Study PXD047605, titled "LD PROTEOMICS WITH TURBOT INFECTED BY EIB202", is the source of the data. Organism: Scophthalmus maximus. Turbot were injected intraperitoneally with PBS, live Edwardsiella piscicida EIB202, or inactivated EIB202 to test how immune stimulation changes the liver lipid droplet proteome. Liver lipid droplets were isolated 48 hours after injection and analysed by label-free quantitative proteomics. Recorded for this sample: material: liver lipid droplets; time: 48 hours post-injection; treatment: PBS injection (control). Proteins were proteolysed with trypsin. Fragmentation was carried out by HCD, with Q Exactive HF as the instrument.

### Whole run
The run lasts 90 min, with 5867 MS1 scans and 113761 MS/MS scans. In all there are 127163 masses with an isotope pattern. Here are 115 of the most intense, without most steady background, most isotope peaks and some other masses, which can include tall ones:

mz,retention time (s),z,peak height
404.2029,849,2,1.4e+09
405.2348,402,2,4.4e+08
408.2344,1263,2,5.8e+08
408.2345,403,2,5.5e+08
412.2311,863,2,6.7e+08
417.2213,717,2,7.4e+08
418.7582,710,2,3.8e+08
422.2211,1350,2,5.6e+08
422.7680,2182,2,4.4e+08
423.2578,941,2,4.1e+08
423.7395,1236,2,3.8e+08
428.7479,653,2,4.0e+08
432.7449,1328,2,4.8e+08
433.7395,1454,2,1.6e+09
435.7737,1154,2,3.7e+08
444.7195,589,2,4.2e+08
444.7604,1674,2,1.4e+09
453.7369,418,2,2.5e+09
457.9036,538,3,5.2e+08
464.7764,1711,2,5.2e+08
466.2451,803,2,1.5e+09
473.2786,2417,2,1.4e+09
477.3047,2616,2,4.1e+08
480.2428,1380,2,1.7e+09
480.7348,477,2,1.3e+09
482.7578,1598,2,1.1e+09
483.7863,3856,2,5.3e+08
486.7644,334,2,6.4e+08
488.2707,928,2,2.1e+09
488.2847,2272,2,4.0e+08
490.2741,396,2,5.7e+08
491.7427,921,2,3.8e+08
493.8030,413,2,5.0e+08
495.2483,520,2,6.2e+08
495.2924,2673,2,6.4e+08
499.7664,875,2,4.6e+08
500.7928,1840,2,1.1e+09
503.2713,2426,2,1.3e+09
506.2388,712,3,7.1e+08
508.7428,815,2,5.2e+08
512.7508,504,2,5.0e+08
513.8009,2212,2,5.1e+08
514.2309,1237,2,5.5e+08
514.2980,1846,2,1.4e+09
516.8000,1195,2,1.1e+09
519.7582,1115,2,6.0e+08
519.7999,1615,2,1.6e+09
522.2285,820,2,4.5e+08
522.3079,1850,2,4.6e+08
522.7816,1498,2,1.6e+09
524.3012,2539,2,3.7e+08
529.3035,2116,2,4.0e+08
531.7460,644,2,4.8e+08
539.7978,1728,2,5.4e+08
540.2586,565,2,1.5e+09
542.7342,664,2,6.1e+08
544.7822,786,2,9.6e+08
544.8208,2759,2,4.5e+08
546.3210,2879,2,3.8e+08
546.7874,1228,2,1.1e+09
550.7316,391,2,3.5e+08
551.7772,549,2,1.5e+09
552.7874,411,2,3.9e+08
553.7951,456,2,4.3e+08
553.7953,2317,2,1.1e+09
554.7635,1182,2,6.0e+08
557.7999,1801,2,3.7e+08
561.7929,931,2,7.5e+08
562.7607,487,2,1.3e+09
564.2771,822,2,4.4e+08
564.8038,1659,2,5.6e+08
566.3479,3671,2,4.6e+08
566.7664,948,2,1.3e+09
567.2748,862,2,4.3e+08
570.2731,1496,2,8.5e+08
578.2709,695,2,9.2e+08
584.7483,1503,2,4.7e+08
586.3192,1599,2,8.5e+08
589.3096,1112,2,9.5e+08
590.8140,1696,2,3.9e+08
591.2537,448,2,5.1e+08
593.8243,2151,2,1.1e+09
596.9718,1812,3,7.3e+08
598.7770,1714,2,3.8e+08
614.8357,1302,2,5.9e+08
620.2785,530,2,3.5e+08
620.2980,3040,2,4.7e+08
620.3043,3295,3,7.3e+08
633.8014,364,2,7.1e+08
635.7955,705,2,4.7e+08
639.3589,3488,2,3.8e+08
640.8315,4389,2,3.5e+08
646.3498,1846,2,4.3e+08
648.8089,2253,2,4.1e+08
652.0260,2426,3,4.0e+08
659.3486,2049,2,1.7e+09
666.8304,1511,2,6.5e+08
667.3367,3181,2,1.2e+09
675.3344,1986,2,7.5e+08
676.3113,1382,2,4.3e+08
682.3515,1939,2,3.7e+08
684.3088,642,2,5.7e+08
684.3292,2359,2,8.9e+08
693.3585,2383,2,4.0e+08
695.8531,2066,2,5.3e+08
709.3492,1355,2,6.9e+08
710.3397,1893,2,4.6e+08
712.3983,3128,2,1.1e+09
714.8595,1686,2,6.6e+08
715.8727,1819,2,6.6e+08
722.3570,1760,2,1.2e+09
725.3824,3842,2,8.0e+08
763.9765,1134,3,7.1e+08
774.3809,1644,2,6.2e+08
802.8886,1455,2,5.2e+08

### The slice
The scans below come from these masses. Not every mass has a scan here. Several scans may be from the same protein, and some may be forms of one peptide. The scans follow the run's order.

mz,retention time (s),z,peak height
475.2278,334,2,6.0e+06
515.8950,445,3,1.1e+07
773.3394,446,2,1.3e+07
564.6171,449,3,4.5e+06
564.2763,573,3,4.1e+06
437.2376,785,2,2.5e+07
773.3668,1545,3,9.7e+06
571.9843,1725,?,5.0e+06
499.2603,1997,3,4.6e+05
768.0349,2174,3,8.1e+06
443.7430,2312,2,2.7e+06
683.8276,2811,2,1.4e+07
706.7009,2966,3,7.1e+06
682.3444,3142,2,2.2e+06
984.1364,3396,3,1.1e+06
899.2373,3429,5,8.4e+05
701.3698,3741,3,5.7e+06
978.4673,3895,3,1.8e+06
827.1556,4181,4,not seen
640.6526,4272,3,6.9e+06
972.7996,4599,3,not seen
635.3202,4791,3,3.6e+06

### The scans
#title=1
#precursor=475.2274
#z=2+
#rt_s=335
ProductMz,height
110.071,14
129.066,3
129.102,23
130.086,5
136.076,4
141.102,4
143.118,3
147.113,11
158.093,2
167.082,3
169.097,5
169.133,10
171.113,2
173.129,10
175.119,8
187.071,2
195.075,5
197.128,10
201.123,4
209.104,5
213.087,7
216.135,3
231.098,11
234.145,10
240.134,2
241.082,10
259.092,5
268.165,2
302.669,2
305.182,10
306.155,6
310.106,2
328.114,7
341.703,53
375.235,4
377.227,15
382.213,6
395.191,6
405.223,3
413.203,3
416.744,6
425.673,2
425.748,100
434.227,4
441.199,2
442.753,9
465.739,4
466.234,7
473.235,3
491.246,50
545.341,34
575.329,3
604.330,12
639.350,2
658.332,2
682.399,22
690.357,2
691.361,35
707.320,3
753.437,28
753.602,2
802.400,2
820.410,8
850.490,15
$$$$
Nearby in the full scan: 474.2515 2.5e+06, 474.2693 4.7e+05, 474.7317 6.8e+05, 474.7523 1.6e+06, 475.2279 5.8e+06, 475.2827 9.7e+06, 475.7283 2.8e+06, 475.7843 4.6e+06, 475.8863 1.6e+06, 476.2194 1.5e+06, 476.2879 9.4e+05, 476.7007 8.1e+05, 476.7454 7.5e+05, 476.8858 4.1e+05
Peptide candidates:
- EESLGEASK - 0.99
Fragment annotation:
* 147.113 = y1
* 234.145 = y2
* 305.182 = y3
* 434.227 = y4
* 491.246 = y5
* 604.330 = y6
* 302.669 = y6++
* 691.361 = y7
* 820.410 = y8
* 259.092 = b2
* 129.102 = y1-H2O
* 130.086 = y1-NH3
* 216.135 = y2-H2O
* 209.104 = y4-NH3++
* 473.235 = y5-H2O
* 802.400 = y8-H2O
* 241.082 = b2-H2O
* 328.114 = b3-H2O
* 441.199 = b4-H2O
* 231.098 = a2
Further peaks fit a co-eluting peptide: VPAHAVVTR/2 at m/z 475.28, with y1 175.119, b2 197.128, b3 268.165, y3 375.235, b4 405.223, y5 545.341, b6 575.329, y6 682.399, y7 753.437, y8 850.490

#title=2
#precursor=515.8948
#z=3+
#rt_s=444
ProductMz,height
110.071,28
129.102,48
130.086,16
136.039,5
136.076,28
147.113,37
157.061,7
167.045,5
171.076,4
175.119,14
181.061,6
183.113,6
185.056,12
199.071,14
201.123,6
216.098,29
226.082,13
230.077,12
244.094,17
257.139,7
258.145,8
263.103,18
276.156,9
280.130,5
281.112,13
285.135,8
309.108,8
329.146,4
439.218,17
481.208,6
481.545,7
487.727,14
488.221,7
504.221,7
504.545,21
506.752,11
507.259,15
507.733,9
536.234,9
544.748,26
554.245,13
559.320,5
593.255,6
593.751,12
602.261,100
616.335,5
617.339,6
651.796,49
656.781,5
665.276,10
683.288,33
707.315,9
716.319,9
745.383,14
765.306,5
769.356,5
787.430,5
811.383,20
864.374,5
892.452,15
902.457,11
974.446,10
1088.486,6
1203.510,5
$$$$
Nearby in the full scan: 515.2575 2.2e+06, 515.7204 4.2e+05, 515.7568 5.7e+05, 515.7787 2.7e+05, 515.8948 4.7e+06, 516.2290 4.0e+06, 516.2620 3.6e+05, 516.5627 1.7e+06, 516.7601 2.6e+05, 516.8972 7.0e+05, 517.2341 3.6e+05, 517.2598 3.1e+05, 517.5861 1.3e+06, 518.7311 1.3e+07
Peptide candidates:
- NEVDNYKEDYEK - 0.99
Fragment annotation:
* 147.113 = y1
* 276.156 = y2
* 439.218 = y3
* 554.245 = y4
* 683.288 = y5
* 811.383 = y6
* 974.446 = y7
* 487.727 = y7++
* 1088.486 = y8
* 544.748 = y8++
* 1203.510 = y9
* 602.261 = y9++
* 651.796 = y10++
* 716.319 = y11++
* 244.094 = b2
* 129.102 = y1-H2O
* 130.086 = y1-NH3
* 258.145 = y2-H2O
* 536.234 = y4-H2O
* 665.276 = y5-H2O
* 593.255 = y9-H2O++
* 593.751 = y9-NH3++
* 707.315 = y11-H2O++
* 226.082 = b2-H2O
* 216.098 = a2
* 230.077 = int. DN
* 329.146 = int. VDN
* 136.076 = Y immonium

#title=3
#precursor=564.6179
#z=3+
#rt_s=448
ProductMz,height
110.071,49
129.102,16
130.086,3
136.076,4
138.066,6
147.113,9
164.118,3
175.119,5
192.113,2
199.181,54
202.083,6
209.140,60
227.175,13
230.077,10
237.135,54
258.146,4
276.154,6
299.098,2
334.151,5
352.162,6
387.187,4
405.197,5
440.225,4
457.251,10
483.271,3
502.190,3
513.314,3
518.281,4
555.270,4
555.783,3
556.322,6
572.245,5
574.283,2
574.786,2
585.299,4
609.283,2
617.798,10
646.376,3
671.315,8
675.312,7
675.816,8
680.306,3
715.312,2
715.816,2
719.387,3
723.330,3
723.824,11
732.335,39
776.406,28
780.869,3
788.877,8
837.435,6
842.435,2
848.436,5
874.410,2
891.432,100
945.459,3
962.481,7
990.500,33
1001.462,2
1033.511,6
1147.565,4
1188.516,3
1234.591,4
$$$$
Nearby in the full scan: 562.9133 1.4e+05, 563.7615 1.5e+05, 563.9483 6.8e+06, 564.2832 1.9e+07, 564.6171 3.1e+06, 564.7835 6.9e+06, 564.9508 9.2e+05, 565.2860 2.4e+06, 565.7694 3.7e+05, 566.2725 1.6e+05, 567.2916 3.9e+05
Peptide candidates:
- LINDSNANSDKIEEK isolated at M+2 - 0.99
Fragment annotation:
* 147.113 = y1
* 276.154 = y2
* 405.197 = y3
* 518.281 = y4
* 646.376 = y5
* 848.436 = y7
* 962.481 = y8
* 1033.511 = y9
* 1147.565 = y10
* 574.283 = y10++
* 1234.591 = y11
* 617.798 = y11++
* 675.312 = y12++
* 732.335 = y13++
* 788.877 = y14++
* 227.175 = b2
* 129.102 = y1-H2O
* 130.086 = y1-NH3
* 258.146 = y2-H2O
* 387.187 = y3-H2O
* 945.459 = y8-NH3
* 609.283 = y11-NH3++
* 723.330 = y13-H2O++
* 723.824 = y13-NH3++
* 199.181 = a2
* 574.786 = y10++ isotope
* 675.816 = y12++ isotope

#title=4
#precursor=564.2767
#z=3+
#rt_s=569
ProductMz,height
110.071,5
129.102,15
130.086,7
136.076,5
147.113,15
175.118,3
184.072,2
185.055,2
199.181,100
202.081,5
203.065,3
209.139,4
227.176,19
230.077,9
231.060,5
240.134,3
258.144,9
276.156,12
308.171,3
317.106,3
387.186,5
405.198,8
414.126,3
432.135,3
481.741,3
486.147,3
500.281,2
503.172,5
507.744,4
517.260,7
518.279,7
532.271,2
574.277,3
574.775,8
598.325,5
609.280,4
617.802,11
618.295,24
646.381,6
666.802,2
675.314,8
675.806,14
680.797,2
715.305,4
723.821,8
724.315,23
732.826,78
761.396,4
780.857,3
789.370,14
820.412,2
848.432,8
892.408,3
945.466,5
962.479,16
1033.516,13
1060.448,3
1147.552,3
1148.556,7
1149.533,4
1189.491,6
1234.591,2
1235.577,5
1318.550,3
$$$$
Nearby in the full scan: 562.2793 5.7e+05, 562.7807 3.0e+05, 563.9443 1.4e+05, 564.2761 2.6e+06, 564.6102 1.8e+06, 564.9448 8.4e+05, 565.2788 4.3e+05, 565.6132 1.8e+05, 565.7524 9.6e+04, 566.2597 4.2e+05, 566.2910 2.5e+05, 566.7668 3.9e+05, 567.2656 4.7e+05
Peptide candidates:
- LINDSN(deam)ANSDKIEEK - 0.75
- LIN(deam)DSNANSDKIEEK - 0.25
The peaks do not settle the modification site.
Fragment annotation (first sequence):
* 147.113 = y1
* 276.156 = y2
* 405.198 = y3
* 518.279 = y4
* 646.381 = y5
* 761.396 = y6
* 848.432 = y7
* 962.479 = y8
* 481.741 = y8++
* 1033.516 = y9
* 517.260 = y9++
* 1148.556 = y10
* 574.775 = y10++
* 1235.577 = y11
* 618.295 = y11++
* 675.806 = y12++
* 732.826 = y13++
* 789.370 = y14++
* 227.176 = b2
* 129.102 = y1-H2O
* 130.086 = y1-NH3
* 258.144 = y2-H2O
* 387.186 = y3-H2O
* 945.466 = y8-NH3
* 609.280 = y11-H2O++
* 666.802 = y12-H2O++
* 723.821 = y13-H2O++
* 724.315 = y13-NH3++
* 780.857 = y14-NH3++
* 199.181 = a2
* 184.072 = int. NS-H2O
* 185.055 = int. DS-H2O
* 202.081 = int. NS
* 203.065 = int. DS
* 230.077 = int. ND
* 432.135 = int. NDSN(deam)

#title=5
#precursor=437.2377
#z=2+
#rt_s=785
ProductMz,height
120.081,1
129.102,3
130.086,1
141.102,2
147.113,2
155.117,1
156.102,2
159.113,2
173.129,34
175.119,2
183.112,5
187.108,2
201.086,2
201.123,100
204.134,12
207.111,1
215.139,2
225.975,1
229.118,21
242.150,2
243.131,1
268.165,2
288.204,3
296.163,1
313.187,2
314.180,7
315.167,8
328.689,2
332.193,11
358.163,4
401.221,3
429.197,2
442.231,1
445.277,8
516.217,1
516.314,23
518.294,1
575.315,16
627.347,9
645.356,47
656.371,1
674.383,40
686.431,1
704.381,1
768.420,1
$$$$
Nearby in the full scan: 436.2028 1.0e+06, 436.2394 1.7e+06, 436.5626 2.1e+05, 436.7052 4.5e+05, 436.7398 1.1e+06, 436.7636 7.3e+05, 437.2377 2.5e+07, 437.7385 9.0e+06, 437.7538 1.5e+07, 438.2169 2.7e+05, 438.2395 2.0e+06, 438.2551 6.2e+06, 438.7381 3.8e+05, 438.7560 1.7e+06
Peptide candidates:
- DLEAIQGK - 0.99
Fragment annotation:
* 147.113 = y1
* 204.134 = y2
* 332.193 = y3
* 445.277 = y4
* 516.314 = y5
* 645.356 = y6
* 229.118 = b2
* 358.163 = b3
* 429.197 = b4
* 129.102 = y1-H2O
* 130.086 = y1-NH3
* 187.108 = y2-NH3
* 315.167 = y3-NH3
* 627.347 = y6-H2O
* 314.180 = y6-H2O++
* 201.123 = a2
* 201.086 = int. EA
* 242.150 = int. IQ
* 313.187 = int. AIQ
* 442.231 = int. EAIQ

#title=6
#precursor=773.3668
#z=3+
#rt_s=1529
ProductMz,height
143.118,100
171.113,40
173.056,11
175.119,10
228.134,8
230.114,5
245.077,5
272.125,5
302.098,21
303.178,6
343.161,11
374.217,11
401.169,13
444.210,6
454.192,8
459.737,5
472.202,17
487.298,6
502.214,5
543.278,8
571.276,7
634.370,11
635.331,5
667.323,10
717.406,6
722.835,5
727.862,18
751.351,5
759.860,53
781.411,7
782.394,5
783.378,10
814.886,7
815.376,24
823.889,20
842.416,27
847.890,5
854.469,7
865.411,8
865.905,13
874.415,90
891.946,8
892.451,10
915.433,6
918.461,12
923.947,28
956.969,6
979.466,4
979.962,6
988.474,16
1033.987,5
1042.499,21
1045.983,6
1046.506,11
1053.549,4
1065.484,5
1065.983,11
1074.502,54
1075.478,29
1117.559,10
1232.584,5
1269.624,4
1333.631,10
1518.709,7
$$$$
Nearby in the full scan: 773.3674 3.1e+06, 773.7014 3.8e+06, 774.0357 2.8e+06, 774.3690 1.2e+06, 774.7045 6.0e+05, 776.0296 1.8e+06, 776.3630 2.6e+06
Peptide candidates:
- AVGDEVTQGQTDAQHM(ox)FLAQR - 0.99
Fragment annotation:
* 175.119 = y1
* 303.178 = y2
* 374.217 = y3
* 487.298 = y4
* 634.370 = y5
* 781.411 = y6
* 918.461 = y7
* 459.737 = y7++
* 1046.506 = y8
* 1117.559 = y9
* 1232.584 = y10
* 1333.631 = y11
* 667.323 = y11++
* 1518.709 = y13
* 759.860 = y13++
* 823.889 = y14++
* 874.415 = y15++
* 923.947 = y16++
* 988.474 = y17++
* 1045.983 = y18++
* 1074.502 = y19++
* 171.113 = b2
* 228.134 = b3
* 343.161 = b4
* 472.202 = b5
* 571.276 = b6
* 717.406 = y6-CH4SO
* 854.469 = y7-CH4SO
* 722.835 = y12-NH3++
* 727.862 = y13-CH4SO++
* 751.351 = y13-NH3++
* 814.886 = y14-H2O++
* 815.376 = y14-NH3++
* 842.416 = y15-CH4SO++
* 865.411 = y15-H2O++
* 865.905 = y15-NH3++
* 891.946 = y16-CH4SO++
* 915.433 = y16-NH3++
* 979.466 = y17-H2O++
* 979.962 = y17-NH3++
* 1042.499 = y19-CH4SO++
* 1065.484 = y19-H2O++
* 1065.983 = y19-NH3++
* 454.192 = b5-H2O
* 143.118 = a2
* 444.210 = a5
* 543.278 = a6
* 173.056 = int. GD
* 230.114 = int. TQ
* 245.077 = int. DE
* 272.125 = int. VGD
* 302.098 = int. GDE
* 401.169 = int. VGDE
* 892.451 = y16-CH4SO++ isotope

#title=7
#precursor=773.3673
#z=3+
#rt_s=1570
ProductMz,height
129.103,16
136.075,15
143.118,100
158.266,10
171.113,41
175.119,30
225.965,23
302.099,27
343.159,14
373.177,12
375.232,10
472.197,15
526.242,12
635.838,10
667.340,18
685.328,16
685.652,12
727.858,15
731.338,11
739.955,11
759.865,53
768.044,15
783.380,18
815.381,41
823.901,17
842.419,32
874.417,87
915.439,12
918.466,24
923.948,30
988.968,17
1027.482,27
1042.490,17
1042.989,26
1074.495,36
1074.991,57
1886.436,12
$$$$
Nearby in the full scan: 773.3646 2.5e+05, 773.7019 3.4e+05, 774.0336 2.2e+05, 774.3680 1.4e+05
Same precursor as scan 6. Shared peaks include scan 6's b5, y1, y7, y13++, y14++, y15++, y16++ and y19++.
Peptide candidates:
- AVGDEVTQGQTDAQHM(ox)FLAQR - 0.90
Fragment annotation:
* 175.119 = y1
* 918.466 = y7
* 731.338 = y12++
* 759.865 = y13++
* 823.901 = y14++
* 874.417 = y15++
* 923.948 = y16++
* 1074.495 = y19++
* 171.113 = b2
* 343.159 = b4
* 472.197 = b5
* 727.858 = y13-CH4SO++
* 815.381 = y14-NH3++
* 842.419 = y15-CH4SO++
* 915.439 = y16-NH3++
* 1042.490 = y19-CH4SO++
* 143.118 = a2
* 302.099 = int. GDE
* 1042.989 = y19-CH4SO++ isotope
* 1074.991 = y19++ isotope

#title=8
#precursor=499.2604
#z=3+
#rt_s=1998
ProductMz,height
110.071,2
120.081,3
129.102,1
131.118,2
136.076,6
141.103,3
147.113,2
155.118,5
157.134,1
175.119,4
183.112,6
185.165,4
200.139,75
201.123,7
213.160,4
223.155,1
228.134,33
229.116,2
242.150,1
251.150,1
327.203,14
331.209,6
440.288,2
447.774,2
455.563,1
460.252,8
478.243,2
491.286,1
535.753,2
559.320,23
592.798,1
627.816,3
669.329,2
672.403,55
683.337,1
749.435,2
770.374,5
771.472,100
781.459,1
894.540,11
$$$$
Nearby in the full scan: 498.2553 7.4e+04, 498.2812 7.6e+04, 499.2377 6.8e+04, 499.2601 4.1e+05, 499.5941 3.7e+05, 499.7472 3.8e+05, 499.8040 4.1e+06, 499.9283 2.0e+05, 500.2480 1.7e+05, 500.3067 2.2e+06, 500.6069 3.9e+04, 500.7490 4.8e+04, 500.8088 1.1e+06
Peptide candidates:
- LQALDTGWH(cam)ELR - 0.30
- LQALDTGWHE(cam)LR - 0.05
The peaks do not settle the modification site.
Fragment annotation (first sequence):
* 175.119 = y1
* 478.243 = y7++
* 535.753 = y8++
* 627.816 = y10++
* 242.150 = b2
* 683.337 = y11-NH3++
* 110.071 = H immonium

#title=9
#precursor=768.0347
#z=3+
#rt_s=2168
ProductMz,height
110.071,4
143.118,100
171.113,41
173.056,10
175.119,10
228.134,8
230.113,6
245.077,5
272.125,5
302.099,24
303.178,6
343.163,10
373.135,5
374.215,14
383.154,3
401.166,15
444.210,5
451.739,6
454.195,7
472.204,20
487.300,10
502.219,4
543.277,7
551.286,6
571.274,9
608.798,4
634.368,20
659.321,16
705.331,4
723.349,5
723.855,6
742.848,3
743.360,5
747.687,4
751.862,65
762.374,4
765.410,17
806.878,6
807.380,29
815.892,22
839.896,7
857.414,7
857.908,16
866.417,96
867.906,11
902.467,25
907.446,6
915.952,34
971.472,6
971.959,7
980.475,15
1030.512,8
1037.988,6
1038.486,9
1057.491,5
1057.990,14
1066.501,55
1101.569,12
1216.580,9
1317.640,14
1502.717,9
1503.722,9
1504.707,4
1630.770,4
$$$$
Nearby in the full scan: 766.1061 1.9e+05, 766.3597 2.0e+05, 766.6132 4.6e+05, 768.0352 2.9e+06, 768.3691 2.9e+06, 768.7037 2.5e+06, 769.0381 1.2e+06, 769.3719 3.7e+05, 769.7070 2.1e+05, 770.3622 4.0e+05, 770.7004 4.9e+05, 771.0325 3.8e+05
Compared with scan 6, this peptide measures about 16.00 Da lighter. The peaks in common include that scan's b4, b5, b6, y1, y2, y3, y4 and y5. Moved by the same mass, divided by the ion's charge: that scan's y6 to 765.410, y7 to 902.467, y7++ to 451.739, y9 to 1101.569, y10 to 1216.580.
Peptide candidates:
- AVGDEVTQGQTDAQHMFLAQR - 0.99
Fragment annotation:
* 175.119 = y1
* 303.178 = y2
* 374.215 = y3
* 487.300 = y4
* 634.368 = y5
* 765.410 = y6
* 902.467 = y7
* 451.739 = y7++
* 1101.569 = y9
* 551.286 = y9++
* 1216.580 = y10
* 608.798 = y10++
* 1317.640 = y11
* 659.321 = y11++
* 723.349 = y12++
* 1502.717 = y13
* 751.862 = y13++
* 1630.770 = y14
* 815.892 = y14++
* 866.417 = y15++
* 915.952 = y16++
* 980.475 = y17++
* 1037.988 = y18++
* 1066.501 = y19++
* 171.113 = b2
* 228.134 = b3
* 343.163 = b4
* 472.204 = b5
* 571.274 = b6
* 807.380 = y14-NH3++
* 857.908 = y15-NH3++
* 907.446 = y16-NH3++
* 971.472 = y17-H2O++
* 971.959 = y17-NH3++
* 1057.491 = y19-H2O++
* 1057.990 = y19-NH3++
* 454.195 = b5-H2O
* 143.118 = a2
* 444.210 = a5
* 543.277 = a6
* 173.056 = int. GD
* 230.113 = int. TQ
* 245.077 = int. DE
* 272.125 = int. VGD
* 302.099 = int. GDE
* 401.166 = int. VGDE
* 110.071 = H immonium
* 723.855 = y12++ isotope
* 1038.486 = y18++ isotope
* 1503.722 = y13 isotope

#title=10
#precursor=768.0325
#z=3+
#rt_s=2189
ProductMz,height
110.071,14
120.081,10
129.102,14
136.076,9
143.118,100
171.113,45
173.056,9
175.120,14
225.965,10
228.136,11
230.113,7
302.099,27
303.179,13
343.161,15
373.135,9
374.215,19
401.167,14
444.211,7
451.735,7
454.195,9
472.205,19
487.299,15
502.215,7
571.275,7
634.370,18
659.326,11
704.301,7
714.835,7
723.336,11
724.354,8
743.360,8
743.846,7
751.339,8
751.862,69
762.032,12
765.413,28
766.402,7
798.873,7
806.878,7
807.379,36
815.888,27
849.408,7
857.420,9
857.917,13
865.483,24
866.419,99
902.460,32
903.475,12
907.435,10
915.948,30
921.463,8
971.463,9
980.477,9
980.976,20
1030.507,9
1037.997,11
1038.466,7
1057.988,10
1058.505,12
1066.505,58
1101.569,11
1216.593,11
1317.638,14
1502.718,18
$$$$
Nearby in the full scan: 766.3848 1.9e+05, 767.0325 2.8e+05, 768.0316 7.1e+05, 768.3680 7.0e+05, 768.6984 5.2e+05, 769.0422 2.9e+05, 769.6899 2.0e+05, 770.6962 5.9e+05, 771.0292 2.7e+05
Same precursor as scan 9 and at about the same time. The peaks in common include that scan's y13, y13++, y14++, y15++, y16++, y17++, y18++ and y19++.
Peptide candidates:
- AVGDEVTQGQTDAQHMFLAQR - 0.99
Fragment annotation:
* 175.120 = y1
* 303.179 = y2
* 374.215 = y3
* 487.299 = y4
* 634.370 = y5
* 765.413 = y6
* 902.460 = y7
* 451.735 = y7++
* 1101.569 = y9
* 1216.593 = y10
* 1317.638 = y11
* 659.326 = y11++
* 1502.718 = y13
* 751.862 = y13++
* 815.888 = y14++
* 866.419 = y15++
* 915.948 = y16++
* 980.477 = y17++
* 1037.997 = y18++
* 1066.505 = y19++
* 171.113 = b2
* 228.136 = b3
* 343.161 = b4
* 472.205 = b5
* 571.275 = b6
* 714.835 = y12-NH3++
* 743.360 = y13-NH3++
* 806.878 = y14-H2O++
* 807.379 = y14-NH3++
* 857.420 = y15-H2O++
* 857.917 = y15-NH3++
* 907.435 = y16-NH3++
* 971.463 = y17-H2O++
* 1057.988 = y19-NH3++
* 454.195 = b5-H2O
* 143.118 = a2
* 444.211 = a5
* 762.032 = precursor-H2O+++
* 173.056 = int. GD
* 230.113 = int. TQ
* 302.099 = int. GDE
* 401.167 = int. VGDE
* 110.071 = H immonium
* 120.081 = F immonium
* 980.976 = y17++ isotope

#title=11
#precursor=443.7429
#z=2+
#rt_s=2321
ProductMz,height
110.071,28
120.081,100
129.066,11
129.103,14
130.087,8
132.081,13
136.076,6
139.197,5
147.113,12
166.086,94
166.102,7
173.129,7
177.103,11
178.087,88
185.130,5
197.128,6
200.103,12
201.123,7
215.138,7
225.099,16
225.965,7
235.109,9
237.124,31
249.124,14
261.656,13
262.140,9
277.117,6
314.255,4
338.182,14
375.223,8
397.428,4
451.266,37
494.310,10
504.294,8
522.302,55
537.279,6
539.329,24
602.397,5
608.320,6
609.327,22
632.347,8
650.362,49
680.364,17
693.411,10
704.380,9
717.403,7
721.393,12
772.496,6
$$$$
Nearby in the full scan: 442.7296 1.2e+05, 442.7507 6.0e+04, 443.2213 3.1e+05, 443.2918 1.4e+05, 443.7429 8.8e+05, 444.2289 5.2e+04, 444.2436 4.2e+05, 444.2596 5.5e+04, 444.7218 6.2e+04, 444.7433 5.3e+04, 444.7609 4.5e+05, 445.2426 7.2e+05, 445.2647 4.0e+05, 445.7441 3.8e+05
Peptide candidates:
- HSLLAQAF - 0.99
Fragment annotation:
* 166.086 = y1
* 237.124 = y2
* 225.099 = b2
* 338.182 = b3
* 451.266 = b4
* 522.302 = b5
* 261.656 = b5++
* 650.362 = b6
* 721.393 = b7
* 504.294 = b5-H2O
* 632.347 = b6-H2O
* 494.310 = a5
* 173.129 = int. SL-CO
* 185.130 = int. LA
* 200.103 = int. AQ
* 201.123 = int. SL
* 110.071 = H immonium
* 120.081 = F immonium

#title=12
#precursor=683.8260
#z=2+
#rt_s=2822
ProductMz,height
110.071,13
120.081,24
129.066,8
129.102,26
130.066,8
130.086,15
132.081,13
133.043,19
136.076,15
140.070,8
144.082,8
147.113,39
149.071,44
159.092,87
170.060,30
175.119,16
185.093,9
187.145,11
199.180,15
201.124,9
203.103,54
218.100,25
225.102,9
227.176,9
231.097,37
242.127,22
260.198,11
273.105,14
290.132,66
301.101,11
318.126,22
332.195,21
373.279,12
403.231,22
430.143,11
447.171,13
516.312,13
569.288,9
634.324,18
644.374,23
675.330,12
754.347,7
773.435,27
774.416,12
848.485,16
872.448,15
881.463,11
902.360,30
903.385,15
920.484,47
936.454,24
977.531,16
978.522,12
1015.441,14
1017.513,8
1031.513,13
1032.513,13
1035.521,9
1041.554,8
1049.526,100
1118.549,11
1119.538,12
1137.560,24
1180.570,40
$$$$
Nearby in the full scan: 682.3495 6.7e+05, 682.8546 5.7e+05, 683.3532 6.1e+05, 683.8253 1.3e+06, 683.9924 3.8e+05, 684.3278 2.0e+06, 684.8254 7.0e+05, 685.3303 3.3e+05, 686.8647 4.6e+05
Peptide candidates:
- WMEFEQLAGQK - 0.99
Fragment annotation:
* 147.113 = y1
* 332.195 = y3
* 403.231 = y4
* 516.312 = y5
* 644.374 = y6
* 920.484 = y8
* 1049.526 = y9
* 1180.570 = y10
* 318.126 = b2
* 447.171 = b3
* 129.102 = y1-H2O
* 130.086 = y1-NH3
* 1031.513 = y9-H2O
* 1032.513 = y9-NH3
* 290.132 = a2
* 129.066 = int. AG
* 120.081 = F immonium
* 159.092 = W immonium

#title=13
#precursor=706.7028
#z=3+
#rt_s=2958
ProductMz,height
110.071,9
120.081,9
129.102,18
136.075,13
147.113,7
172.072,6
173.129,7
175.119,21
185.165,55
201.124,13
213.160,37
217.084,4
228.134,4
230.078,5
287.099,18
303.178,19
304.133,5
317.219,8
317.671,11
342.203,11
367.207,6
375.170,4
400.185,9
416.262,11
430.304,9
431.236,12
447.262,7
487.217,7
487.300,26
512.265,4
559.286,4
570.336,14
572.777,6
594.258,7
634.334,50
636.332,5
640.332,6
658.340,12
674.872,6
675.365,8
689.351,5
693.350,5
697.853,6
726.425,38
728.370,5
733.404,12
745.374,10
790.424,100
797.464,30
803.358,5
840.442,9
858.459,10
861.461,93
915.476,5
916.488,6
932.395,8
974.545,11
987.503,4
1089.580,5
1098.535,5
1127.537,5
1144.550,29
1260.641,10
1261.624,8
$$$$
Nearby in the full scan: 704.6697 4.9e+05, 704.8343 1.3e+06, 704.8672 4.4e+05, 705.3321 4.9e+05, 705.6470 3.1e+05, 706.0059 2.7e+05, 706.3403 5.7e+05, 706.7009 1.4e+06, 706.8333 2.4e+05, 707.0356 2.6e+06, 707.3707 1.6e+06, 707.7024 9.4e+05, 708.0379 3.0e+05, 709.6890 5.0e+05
Peptide candidates:
- VIESTQSLGNDLAGVM(ox)ALQR - 0.99
Fragment annotation:
* 175.119 = y1
* 303.178 = y2
* 416.262 = y3
* 487.300 = y4
* 634.334 = y5
* 317.671 = y5++
* 733.404 = y6
* 367.207 = y6++
* 790.424 = y7
* 861.461 = y8
* 431.236 = y8++
* 974.545 = y9
* 1089.580 = y10
* 1260.641 = y12
* 213.160 = b2
* 342.203 = b3
* 658.340 = b6
* 745.374 = b7
* 858.459 = b8
* 915.476 = b9
* 1144.550 = b11
* 570.336 = y5-CH4SO
* 726.425 = y7-CH4SO
* 797.464 = y8-CH4SO
* 640.332 = b6-H2O
* 840.442 = b8-H2O
* 185.165 = a2
* 172.072 = int. GN
* 173.129 = int. SL-CO
* 201.124 = int. SL
* 217.084 = int. ES
* 228.134 = int. AGV
* 230.078 = int. ND
* 287.099 = int. GND
* 304.133 = int. GVM(ox)
* 375.170 = int. AGVM(ox)
* 400.185 = int. LGND

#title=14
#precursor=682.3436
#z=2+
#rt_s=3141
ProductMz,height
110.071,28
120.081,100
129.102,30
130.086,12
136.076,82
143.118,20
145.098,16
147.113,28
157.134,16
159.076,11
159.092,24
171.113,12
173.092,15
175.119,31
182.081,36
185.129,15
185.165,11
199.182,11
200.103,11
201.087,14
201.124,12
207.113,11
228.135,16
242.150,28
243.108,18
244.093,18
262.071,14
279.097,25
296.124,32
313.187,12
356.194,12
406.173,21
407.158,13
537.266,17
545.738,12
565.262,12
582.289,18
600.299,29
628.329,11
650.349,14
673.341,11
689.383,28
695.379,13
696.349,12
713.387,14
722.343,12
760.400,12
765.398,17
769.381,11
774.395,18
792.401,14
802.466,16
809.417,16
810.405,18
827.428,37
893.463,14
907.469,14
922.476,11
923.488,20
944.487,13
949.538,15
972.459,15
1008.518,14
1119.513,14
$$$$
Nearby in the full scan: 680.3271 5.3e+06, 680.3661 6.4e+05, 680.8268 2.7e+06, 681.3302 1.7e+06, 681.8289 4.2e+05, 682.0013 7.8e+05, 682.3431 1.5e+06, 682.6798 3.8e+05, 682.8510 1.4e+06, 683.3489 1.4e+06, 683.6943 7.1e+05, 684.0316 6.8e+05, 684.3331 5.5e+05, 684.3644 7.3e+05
Peptide candidates:
- QALESALNIQNY - 0.99
Fragment annotation:
* 182.081 = y1
* 296.124 = y2
* 537.266 = y4
* 200.103 = b2
* 313.187 = b3
* 600.299 = b6
* 713.387 = b7
* 827.428 = b8
* 279.097 = y2-NH3
* 406.173 = y3-H2O
* 407.158 = y3-NH3
* 582.289 = b6-H2O
* 695.379 = b7-H2O
* 809.417 = b8-H2O
* 810.405 = b8-NH3
* 923.488 = b9-NH3
* 673.341 = precursor-H2O++
* 356.194 = int. NIQ
* 136.076 = Y immonium

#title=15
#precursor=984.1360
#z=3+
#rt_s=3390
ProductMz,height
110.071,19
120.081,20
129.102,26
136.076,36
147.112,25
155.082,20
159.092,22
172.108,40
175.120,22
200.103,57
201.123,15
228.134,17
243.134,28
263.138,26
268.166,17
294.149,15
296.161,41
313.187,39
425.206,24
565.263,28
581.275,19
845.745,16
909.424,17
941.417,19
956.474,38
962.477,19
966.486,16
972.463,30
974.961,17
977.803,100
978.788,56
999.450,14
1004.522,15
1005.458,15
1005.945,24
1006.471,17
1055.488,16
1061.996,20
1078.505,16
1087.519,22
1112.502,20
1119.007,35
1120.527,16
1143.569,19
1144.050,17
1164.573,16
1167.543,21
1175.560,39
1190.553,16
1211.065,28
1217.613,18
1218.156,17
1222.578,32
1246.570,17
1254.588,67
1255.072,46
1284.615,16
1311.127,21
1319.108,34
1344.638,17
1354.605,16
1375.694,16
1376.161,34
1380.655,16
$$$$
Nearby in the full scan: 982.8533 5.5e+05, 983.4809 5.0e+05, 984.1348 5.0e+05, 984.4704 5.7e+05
Peptide candidates:
- QALESALNIQNYHLEC(cam)NEIQTWM(ox)K isolated at M+1 - 0.98
Fragment annotation:
* 147.112 = y1
* 294.149 = y2
* 581.275 = y4
* 941.417 = y14++
* 1061.996 = y16++
* 1119.007 = y17++
* 1175.560 = y18++
* 1211.065 = y19++
* 1254.588 = y20++
* 1319.108 = y21++
* 200.103 = b2
* 313.187 = b3
* 129.102 = y1-H2O
* 909.424 = y14-CH4SO++
* 296.161 = b3-NH3
* 425.206 = b4-NH3
* 1055.488 = b18-H2O++
* 172.108 = a2
* 977.803 = precursor-H2O+++
* 228.134 = int. LN
* 243.134 = int. LE
* 110.071 = H immonium
* 136.076 = Y immonium
* 159.092 = W immonium

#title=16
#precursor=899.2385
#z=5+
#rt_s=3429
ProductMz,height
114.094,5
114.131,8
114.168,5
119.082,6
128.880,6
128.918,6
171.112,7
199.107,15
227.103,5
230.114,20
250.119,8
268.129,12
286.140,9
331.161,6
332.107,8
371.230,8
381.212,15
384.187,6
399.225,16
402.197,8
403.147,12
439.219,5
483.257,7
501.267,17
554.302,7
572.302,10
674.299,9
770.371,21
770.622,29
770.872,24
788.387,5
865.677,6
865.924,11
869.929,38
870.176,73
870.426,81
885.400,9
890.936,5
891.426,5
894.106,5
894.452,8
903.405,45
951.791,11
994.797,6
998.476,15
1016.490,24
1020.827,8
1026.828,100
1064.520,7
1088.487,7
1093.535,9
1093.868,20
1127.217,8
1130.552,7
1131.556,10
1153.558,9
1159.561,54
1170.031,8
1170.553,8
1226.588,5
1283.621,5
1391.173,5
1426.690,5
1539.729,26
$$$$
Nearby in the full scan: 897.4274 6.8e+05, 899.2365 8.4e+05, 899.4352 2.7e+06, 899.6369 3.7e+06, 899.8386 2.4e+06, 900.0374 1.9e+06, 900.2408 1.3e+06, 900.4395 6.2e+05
Peptide candidates:
- TQTAVASEDIPTSLPEAESLLAQHESIKNEVDNYKEDYEK - 0.90
Fragment annotation:
* 439.219 = y3
* 1088.487 = y8
* 1170.031 = y19++
* 1226.588 = y20++
* 1391.173 = y23++
* 1426.690 = y24++
* 1539.729 = y26++
* 1026.828 = y26+++
* 1064.520 = y27+++
* 1093.535 = y28+++
* 1127.217 = y29+++
* 1159.561 = y30+++
* 230.114 = b2
* 331.161 = b3
* 402.197 = b4
* 501.267 = b5
* 572.302 = b6
* 788.387 = b8
* 903.405 = b9
* 1016.490 = b10
* 384.187 = b4-H2O
* 483.257 = b5-H2O
* 554.302 = b6-H2O
* 770.371 = b8-H2O
* 885.400 = b9-H2O
* 998.476 = b10-H2O
* 1283.621 = b13-H2O
* 171.112 = int. AV
* 199.107 = int. PT
* 227.103 = int. PE
* 268.129 = int. PTS-H2O
* 286.140 = int. PTS
* 332.107 = int. SED
* 399.225 = int. IPTS
* 403.147 = int. ASED
* 1093.868 = y28+++ isotope

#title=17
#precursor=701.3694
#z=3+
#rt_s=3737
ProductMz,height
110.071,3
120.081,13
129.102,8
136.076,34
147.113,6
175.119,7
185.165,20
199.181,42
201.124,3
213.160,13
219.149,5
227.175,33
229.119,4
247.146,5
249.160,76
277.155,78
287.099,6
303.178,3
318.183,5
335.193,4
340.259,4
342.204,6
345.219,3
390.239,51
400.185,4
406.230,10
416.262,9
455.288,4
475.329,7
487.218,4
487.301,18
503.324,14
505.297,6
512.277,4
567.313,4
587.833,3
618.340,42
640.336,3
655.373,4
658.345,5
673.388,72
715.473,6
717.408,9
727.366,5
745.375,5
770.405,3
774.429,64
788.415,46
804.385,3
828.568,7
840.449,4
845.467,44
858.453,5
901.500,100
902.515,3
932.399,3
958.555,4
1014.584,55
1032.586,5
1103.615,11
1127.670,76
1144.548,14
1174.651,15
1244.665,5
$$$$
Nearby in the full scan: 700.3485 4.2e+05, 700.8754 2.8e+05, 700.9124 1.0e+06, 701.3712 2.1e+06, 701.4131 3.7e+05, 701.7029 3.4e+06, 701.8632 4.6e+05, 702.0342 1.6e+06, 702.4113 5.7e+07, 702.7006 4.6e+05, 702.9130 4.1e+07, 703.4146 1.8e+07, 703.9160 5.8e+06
Against scan 13, the neutral mass is about 16.00 Da lighter. Shared peaks include scan 13's b6, b7, b8, b11, y1, y2, y3 and y4. Shifted by that mass: that scan's y5 to 618.340, y6 to 717.408, y7 to 774.429, y8 to 845.467, y9 to 958.555.
Peptide candidates:
- VIESTQSLGNDLAGVMALQR - 0.99
Fragment annotation:
* 175.119 = y1
* 303.178 = y2
* 416.262 = y3
* 487.301 = y4
* 618.340 = y5
* 717.408 = y6
* 774.429 = y7
* 845.467 = y8
* 958.555 = y9
* 213.160 = b2
* 342.204 = b3
* 658.345 = b6
* 745.375 = b7
* 858.453 = b8
* 1144.548 = b11
* 512.277 = b5-H2O
* 640.336 = b6-H2O
* 727.366 = b7-H2O
* 840.449 = b8-H2O
* 185.165 = a2
* 287.099 = int. GND
* 400.185 = int. LGND

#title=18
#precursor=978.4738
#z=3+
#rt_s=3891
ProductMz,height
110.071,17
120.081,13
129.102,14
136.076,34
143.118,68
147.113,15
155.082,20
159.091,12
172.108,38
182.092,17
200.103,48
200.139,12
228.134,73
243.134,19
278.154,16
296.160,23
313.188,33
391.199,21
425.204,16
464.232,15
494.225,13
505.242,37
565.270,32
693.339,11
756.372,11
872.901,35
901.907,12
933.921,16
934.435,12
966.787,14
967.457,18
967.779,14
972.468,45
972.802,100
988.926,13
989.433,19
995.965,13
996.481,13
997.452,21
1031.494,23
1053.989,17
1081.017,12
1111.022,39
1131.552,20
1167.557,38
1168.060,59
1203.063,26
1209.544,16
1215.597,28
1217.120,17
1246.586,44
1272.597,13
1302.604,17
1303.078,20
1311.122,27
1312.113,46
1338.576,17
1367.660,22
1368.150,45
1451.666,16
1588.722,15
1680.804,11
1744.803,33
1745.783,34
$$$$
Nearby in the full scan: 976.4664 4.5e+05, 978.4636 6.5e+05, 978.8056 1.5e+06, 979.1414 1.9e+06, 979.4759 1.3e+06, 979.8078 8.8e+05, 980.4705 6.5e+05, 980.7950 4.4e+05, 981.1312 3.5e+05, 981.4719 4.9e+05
Peptide candidates:
- QALESALNIQNYHLEC(cam)NEIQTWMK - 0.99
Fragment annotation:
* 147.113 = y1
* 278.154 = y2
* 464.232 = y3
* 565.270 = y4
* 693.339 = y5
* 1209.544 = y9
* 1338.576 = y10
* 1451.666 = y11
* 1588.722 = y12
* 997.452 = y15++
* 1053.989 = y16++
* 1111.022 = y17++
* 1167.557 = y18++
* 1203.063 = y19++
* 1246.586 = y20++
* 1311.122 = y21++
* 1367.660 = y22++
* 200.103 = b2
* 313.188 = b3
* 129.102 = y1-H2O
* 1031.494 = y8-H2O
* 988.926 = y15-NH3++
* 1302.604 = y21-NH3++
* 182.092 = b2-H2O
* 296.160 = b3-NH3
* 425.204 = b4-NH3
* 934.435 = b16-NH3++
* 172.108 = a2
* 972.468 = precursor-H2O+++
* 972.802 = precursor-NH3+++
* 200.139 = int. LN-CO
* 228.134 = int. LN
* 243.134 = int. LE
* 110.071 = H immonium
* 136.076 = Y immonium
* 159.091 = W immonium
* 989.433 = y15-NH3++ isotope
* 1168.060 = y18++ isotope
* 1368.150 = y22++ isotope

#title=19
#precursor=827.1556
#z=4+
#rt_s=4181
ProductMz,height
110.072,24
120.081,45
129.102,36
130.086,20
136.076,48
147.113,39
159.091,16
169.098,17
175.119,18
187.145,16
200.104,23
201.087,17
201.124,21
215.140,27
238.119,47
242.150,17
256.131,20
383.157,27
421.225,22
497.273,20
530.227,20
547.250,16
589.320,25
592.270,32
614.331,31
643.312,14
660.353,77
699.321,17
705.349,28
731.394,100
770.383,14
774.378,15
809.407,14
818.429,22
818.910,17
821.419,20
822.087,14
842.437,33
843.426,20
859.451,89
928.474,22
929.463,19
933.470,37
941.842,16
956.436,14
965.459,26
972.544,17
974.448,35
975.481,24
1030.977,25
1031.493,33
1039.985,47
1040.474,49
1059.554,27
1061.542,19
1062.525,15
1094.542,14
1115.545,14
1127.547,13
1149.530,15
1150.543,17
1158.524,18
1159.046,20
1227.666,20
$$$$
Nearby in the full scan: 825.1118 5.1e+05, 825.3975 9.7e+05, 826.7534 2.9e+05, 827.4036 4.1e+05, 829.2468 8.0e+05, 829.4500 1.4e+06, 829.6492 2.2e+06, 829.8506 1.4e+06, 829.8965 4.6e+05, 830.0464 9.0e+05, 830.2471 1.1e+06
Peptide candidates:
- QAEAFLNSQEYVLSHTEMPASLQAAEEAIK - 0.90
Fragment annotation:
* 147.113 = y1
* 589.320 = y5
* 660.353 = y6
* 731.394 = y7
* 859.451 = y8
* 972.544 = y9
* 1059.554 = y10
* 1227.666 = y12
* 614.331 = y12++
* 1094.542 = y20++
* 200.104 = b2
* 547.250 = b5
* 774.378 = b7
* 974.448 = b17++
* 1039.985 = b18++
* 129.102 = y1-H2O
* 130.086 = y1-NH3
* 842.437 = y8-NH3
* 421.225 = y8-H2O++
* 1150.543 = y21-NH3++
* 383.157 = b4-NH3
* 530.227 = b5-NH3
* 643.312 = b6-NH3
* 965.459 = b17-H2O++
* 1030.977 = b18-H2O++
* 1158.524 = b21-H2O++
* 1159.046 = b21-NH3++
* 169.098 = int. PA
* 201.087 = int. AE
* 201.124 = int. LS
* 238.119 = int. PAS-H2O
* 242.150 = int. LQ
* 256.131 = int. PAS
* 497.273 = int. PASLQ
* 110.072 = H immonium
* 120.081 = F immonium
* 136.076 = Y immonium

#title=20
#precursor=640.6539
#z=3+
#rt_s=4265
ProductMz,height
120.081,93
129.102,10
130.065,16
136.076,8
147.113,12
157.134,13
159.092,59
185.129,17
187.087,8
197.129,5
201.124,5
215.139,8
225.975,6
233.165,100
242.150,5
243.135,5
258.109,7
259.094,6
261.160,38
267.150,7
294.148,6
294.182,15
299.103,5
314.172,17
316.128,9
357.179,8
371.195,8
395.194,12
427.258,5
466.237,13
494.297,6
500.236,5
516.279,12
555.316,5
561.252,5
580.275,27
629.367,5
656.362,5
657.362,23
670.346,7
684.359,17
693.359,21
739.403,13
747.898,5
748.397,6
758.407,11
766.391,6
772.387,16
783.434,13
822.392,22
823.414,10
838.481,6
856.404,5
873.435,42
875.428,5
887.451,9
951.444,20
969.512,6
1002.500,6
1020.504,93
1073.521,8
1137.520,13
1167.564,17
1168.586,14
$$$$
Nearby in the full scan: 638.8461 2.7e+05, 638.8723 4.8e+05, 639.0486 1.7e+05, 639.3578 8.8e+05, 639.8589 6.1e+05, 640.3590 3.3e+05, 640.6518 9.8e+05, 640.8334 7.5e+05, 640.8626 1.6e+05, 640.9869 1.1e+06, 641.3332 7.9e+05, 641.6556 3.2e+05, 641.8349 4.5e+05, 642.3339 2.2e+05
Peptide candidates:
- LAEIQEVWEELNATM(ox)K - 0.99
Fragment annotation:
* 147.113 = y1
* 294.148 = y2
* 395.194 = y3
* 466.237 = y4
* 580.275 = y5
* 693.359 = y6
* 822.392 = y7
* 951.444 = y8
* 1137.520 = y9
* 185.129 = b2
* 314.172 = b3
* 427.258 = b4
* 555.316 = b5
* 684.359 = b6
* 783.434 = b7
* 969.512 = b8
* 129.102 = y1-H2O
* 516.279 = y5-CH4SO
* 629.367 = y6-CH4SO
* 758.407 = y7-CH4SO
* 887.451 = y8-CH4SO
* 1073.521 = y9-CH4SO
* 766.391 = b7-NH3
* 157.134 = a2
* 656.362 = a6
* 357.179 = int. QEV
* 371.195 = int. EIQ
* 500.236 = int. EIQE
* 159.092 = W immonium
Further peaks fit a co-eluting peptide: LFFTDYSLFK/2 at m/z 640.83, with b2 261.160, y2 294.182, y4 494.297, y5 657.362, y6 772.387, y7 873.435, y8 1020.504

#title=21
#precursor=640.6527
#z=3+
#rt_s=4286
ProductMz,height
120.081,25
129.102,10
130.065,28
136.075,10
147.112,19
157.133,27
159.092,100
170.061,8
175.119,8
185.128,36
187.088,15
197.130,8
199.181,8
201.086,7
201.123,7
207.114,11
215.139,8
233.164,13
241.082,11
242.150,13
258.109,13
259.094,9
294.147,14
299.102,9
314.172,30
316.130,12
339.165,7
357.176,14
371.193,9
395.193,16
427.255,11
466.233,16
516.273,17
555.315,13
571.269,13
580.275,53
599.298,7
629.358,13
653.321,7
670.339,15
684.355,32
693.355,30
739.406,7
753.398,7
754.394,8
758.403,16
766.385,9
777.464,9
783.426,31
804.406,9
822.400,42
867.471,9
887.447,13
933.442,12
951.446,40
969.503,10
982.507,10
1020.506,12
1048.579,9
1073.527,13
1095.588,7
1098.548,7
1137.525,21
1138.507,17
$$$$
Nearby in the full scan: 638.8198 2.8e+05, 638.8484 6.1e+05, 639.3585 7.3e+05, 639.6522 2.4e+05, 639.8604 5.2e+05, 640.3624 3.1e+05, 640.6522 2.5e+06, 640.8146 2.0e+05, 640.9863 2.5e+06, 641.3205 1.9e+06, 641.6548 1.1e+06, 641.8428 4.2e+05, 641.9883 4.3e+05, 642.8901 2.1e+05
The same precursor as scan 20 and at about the same time. Recurring here: that scan's y2, y3, y4, y5, y6, y7, y8 and y9.
Peptide candidates:
- LAEIQEVWEELNATM(ox)K - 0.99
Fragment annotation:
* 147.112 = y1
* 294.147 = y2
* 395.193 = y3
* 466.233 = y4
* 580.275 = y5
* 693.355 = y6
* 822.400 = y7
* 951.446 = y8
* 1137.525 = y9
* 185.128 = b2
* 314.172 = b3
* 427.255 = b4
* 555.315 = b5
* 684.355 = b6
* 783.426 = b7
* 969.503 = b8
* 1098.548 = b9
* 129.102 = y1-H2O
* 516.273 = y5-CH4SO
* 629.358 = y6-CH4SO
* 758.403 = y7-CH4SO
* 887.447 = y8-CH4SO
* 933.442 = y8-H2O
* 1073.527 = y9-CH4SO
* 157.133 = a2
* 201.086 = int. AE
* 241.082 = int. EE-H2O
* 242.150 = int. IQ
* 258.109 = int. QE
* 259.094 = int. EE
* 316.130 = int. WE
* 339.165 = int. QEV-H2O
* 357.176 = int. QEV
* 371.193 = int. EIQ
* 159.092 = W immonium

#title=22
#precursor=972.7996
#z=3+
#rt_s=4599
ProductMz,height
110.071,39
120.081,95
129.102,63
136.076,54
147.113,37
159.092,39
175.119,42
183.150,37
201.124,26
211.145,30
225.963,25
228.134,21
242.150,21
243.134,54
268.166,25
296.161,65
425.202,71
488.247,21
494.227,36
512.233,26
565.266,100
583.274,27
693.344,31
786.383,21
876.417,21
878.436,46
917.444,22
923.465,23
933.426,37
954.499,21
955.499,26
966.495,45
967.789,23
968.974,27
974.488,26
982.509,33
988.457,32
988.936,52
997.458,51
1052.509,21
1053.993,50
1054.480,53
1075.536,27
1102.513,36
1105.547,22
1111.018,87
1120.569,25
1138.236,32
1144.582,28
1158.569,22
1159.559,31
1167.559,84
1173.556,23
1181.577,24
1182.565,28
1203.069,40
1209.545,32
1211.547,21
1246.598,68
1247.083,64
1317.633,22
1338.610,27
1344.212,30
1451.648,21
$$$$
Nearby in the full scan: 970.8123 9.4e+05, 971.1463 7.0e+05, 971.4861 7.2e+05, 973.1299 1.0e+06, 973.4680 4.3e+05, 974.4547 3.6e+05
Against scan 18, the neutral mass is about 17.02 Da lighter. Recurring here: scan 18's y9, y11, y15++, y16++, y17++, y18++, y19++ and y20++. Moved by the same mass: that scan's b3 to 296.161.
Peptide candidates:
- (pyro)-QALESALNIQNYHLEC(cam)NEIQTWMK - 0.90
Fragment annotation:
* 147.113 = y1
* 693.344 = y5
* 1209.545 = y9
* 1451.648 = y11
* 933.426 = y14++
* 997.458 = y15++
* 1053.993 = y16++
* 1111.018 = y17++
* 1167.559 = y18++
* 1203.069 = y19++
* 1246.598 = y20++
* 296.161 = b3
* 425.202 = b4
* 512.233 = b5
* 583.274 = b6
* 129.102 = y1-H2O
* 917.444 = y7-H2O
* 988.457 = y15-H2O++
* 988.936 = y15-NH3++
* 1102.513 = y17-NH3++
* 1158.569 = y18-H2O++
* 494.227 = b5-H2O
* 565.266 = b6-H2O
* 268.166 = a3
* 228.134 = int. LN
* 242.150 = int. IQ
* 243.134 = int. LE
* 110.071 = H immonium
* 136.076 = Y immonium
* 159.092 = W immonium

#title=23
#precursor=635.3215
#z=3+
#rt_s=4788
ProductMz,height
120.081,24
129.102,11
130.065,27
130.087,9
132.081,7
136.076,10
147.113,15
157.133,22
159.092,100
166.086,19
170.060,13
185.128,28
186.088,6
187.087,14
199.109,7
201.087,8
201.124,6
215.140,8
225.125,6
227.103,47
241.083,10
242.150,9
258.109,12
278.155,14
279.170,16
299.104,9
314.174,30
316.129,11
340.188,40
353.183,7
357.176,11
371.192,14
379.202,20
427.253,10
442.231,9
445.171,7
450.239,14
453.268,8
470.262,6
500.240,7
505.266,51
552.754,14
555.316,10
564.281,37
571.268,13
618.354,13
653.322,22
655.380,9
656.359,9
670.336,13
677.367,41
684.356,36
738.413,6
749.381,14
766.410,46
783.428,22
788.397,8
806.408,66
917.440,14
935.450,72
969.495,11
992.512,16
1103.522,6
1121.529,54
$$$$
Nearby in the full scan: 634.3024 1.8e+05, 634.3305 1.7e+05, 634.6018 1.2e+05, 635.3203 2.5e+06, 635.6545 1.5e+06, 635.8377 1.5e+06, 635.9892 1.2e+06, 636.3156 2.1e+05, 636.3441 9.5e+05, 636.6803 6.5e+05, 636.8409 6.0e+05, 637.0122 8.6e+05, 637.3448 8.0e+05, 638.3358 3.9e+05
Against scan 21, the neutral mass is about 15.99 Da lighter. Recurring here: scan 21's b2, b3, b4, b5, b6, b7, b8 and y1. Moved by the same mass: that scan's y2 to 278.155, y3 to 379.202, y4 to 450.239, y5 to 564.281, y6 to 677.367.
Peptide candidates:
- LAEIQEVWEELNATMK - 0.99
Fragment annotation:
* 147.113 = y1
* 278.155 = y2
* 379.202 = y3
* 450.239 = y4
* 564.281 = y5
* 677.367 = y6
* 806.408 = y7
* 935.450 = y8
* 1121.529 = y9
* 185.128 = b2
* 314.174 = b3
* 427.253 = b4
* 555.316 = b5
* 684.356 = b6
* 783.428 = b7
* 969.495 = b8
* 129.102 = y1-H2O
* 130.087 = y1-NH3
* 788.397 = y7-H2O
* 917.440 = y8-H2O
* 1103.522 = y9-H2O
* 552.754 = y9-NH3++
* 157.133 = a2
* 656.359 = a6
* 186.088 = int. NA
* 201.087 = int. AE
* 242.150 = int. IQ
* 258.109 = int. QE
* 316.129 = int. WE
* 353.183 = int. EIQ-H2O
* 357.176 = int. QEV
* 371.192 = int. EIQ
* 442.231 = int. AEIQ
* 445.171 = int. WEE
* 470.262 = int. IQEV
* 159.092 = W immonium

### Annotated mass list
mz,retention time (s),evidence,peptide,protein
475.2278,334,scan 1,EESLGEASK,Spectrin beta chain (A0A6A4T577)
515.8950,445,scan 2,NEVDNYKEDYEK,Spectrin beta chain (A0A6A4T577)
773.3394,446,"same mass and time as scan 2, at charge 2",NEVDNYKEDYEK,Spectrin beta chain (A0A6A4T577)
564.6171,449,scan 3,LINDSNANSDKIEEK isolated at M+2,Spectrin beta chain (A0A6A4T577)
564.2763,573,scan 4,LINDSN(deam)ANSDKIEEK (site uncertain),Spectrin beta chain (A0A6A4T577)
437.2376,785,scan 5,DLEAIQGK,Spectrin beta chain (A0A6A4T577)
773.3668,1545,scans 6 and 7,AVGDEVTQGQTDAQHM(ox)FLAQR,Spectrin beta chain (A0A6A4T577)
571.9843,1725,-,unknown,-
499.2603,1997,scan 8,LQALDTGWH(cam)ELR (only a guess),"Spectrin beta chain (A0A6A4T577), if the peptide is right"
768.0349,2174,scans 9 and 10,AVGDEVTQGQTDAQHMFLAQR,Spectrin beta chain (A0A6A4T577)
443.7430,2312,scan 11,HSLLAQAF,Spectrin beta chain (A0A6A4T577)
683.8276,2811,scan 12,WMEFEQLAGQK,Spectrin beta chain (A0A6A4T577)
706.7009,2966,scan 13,VIESTQSLGNDLAGVM(ox)ALQR,Spectrin beta chain (A0A6A4T577)
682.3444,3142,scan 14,QALESALNIQNY,Spectrin beta chain (A0A6A4T577)
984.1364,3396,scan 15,QALESALNIQNYHLEC(cam)NEIQTWM(ox)K isolated at M+1,Spectrin beta chain (A0A6A4T577)
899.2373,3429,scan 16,TQTAVASEDIPTSLPEAESLLAQHESIKNEVDNYKEDYEK,Spectrin beta chain (A0A6A4T577)
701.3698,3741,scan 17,VIESTQSLGNDLAGVMALQR,Spectrin beta chain (A0A6A4T577)
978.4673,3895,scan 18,QALESALNIQNYHLEC(cam)NEIQTWMK,Spectrin beta chain (A0A6A4T577)
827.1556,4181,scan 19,QAEAFLNSQEYVLSHTEMPASLQAAEEAIK,Spectrin beta chain (A0A6A4T577)
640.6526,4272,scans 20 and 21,LAEIQEVWEELNATM(ox)K,Spectrin beta chain (A0A6A4T577)
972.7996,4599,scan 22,(pyro)-QALESALNIQNYHLEC(cam)NEIQTWMK,Spectrin beta chain (A0A6A4T577)
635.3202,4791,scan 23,LAEIQEVWEELNATMK,Spectrin beta chain (A0A6A4T577)

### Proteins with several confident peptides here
- Scans 1, 2, 3, 4, 5, 6, 7, 9, 10, 11, 12, 13, 14, 15, 16, 17, 18, 19, 20, 21, 22 and 23: 13 peptides of Spectrin beta chain (F2P81_008765, A0A6A4T577). These scans cover residues 998-1008, 1010-1033, 1038-1057, 1065-1072, 1098-1113, 1116-1124, 1142-1181, 1184-1204, 1223-1230, 1241-1270 and 1296-1310 of its 2411 residues. Scan 8 may belong here too.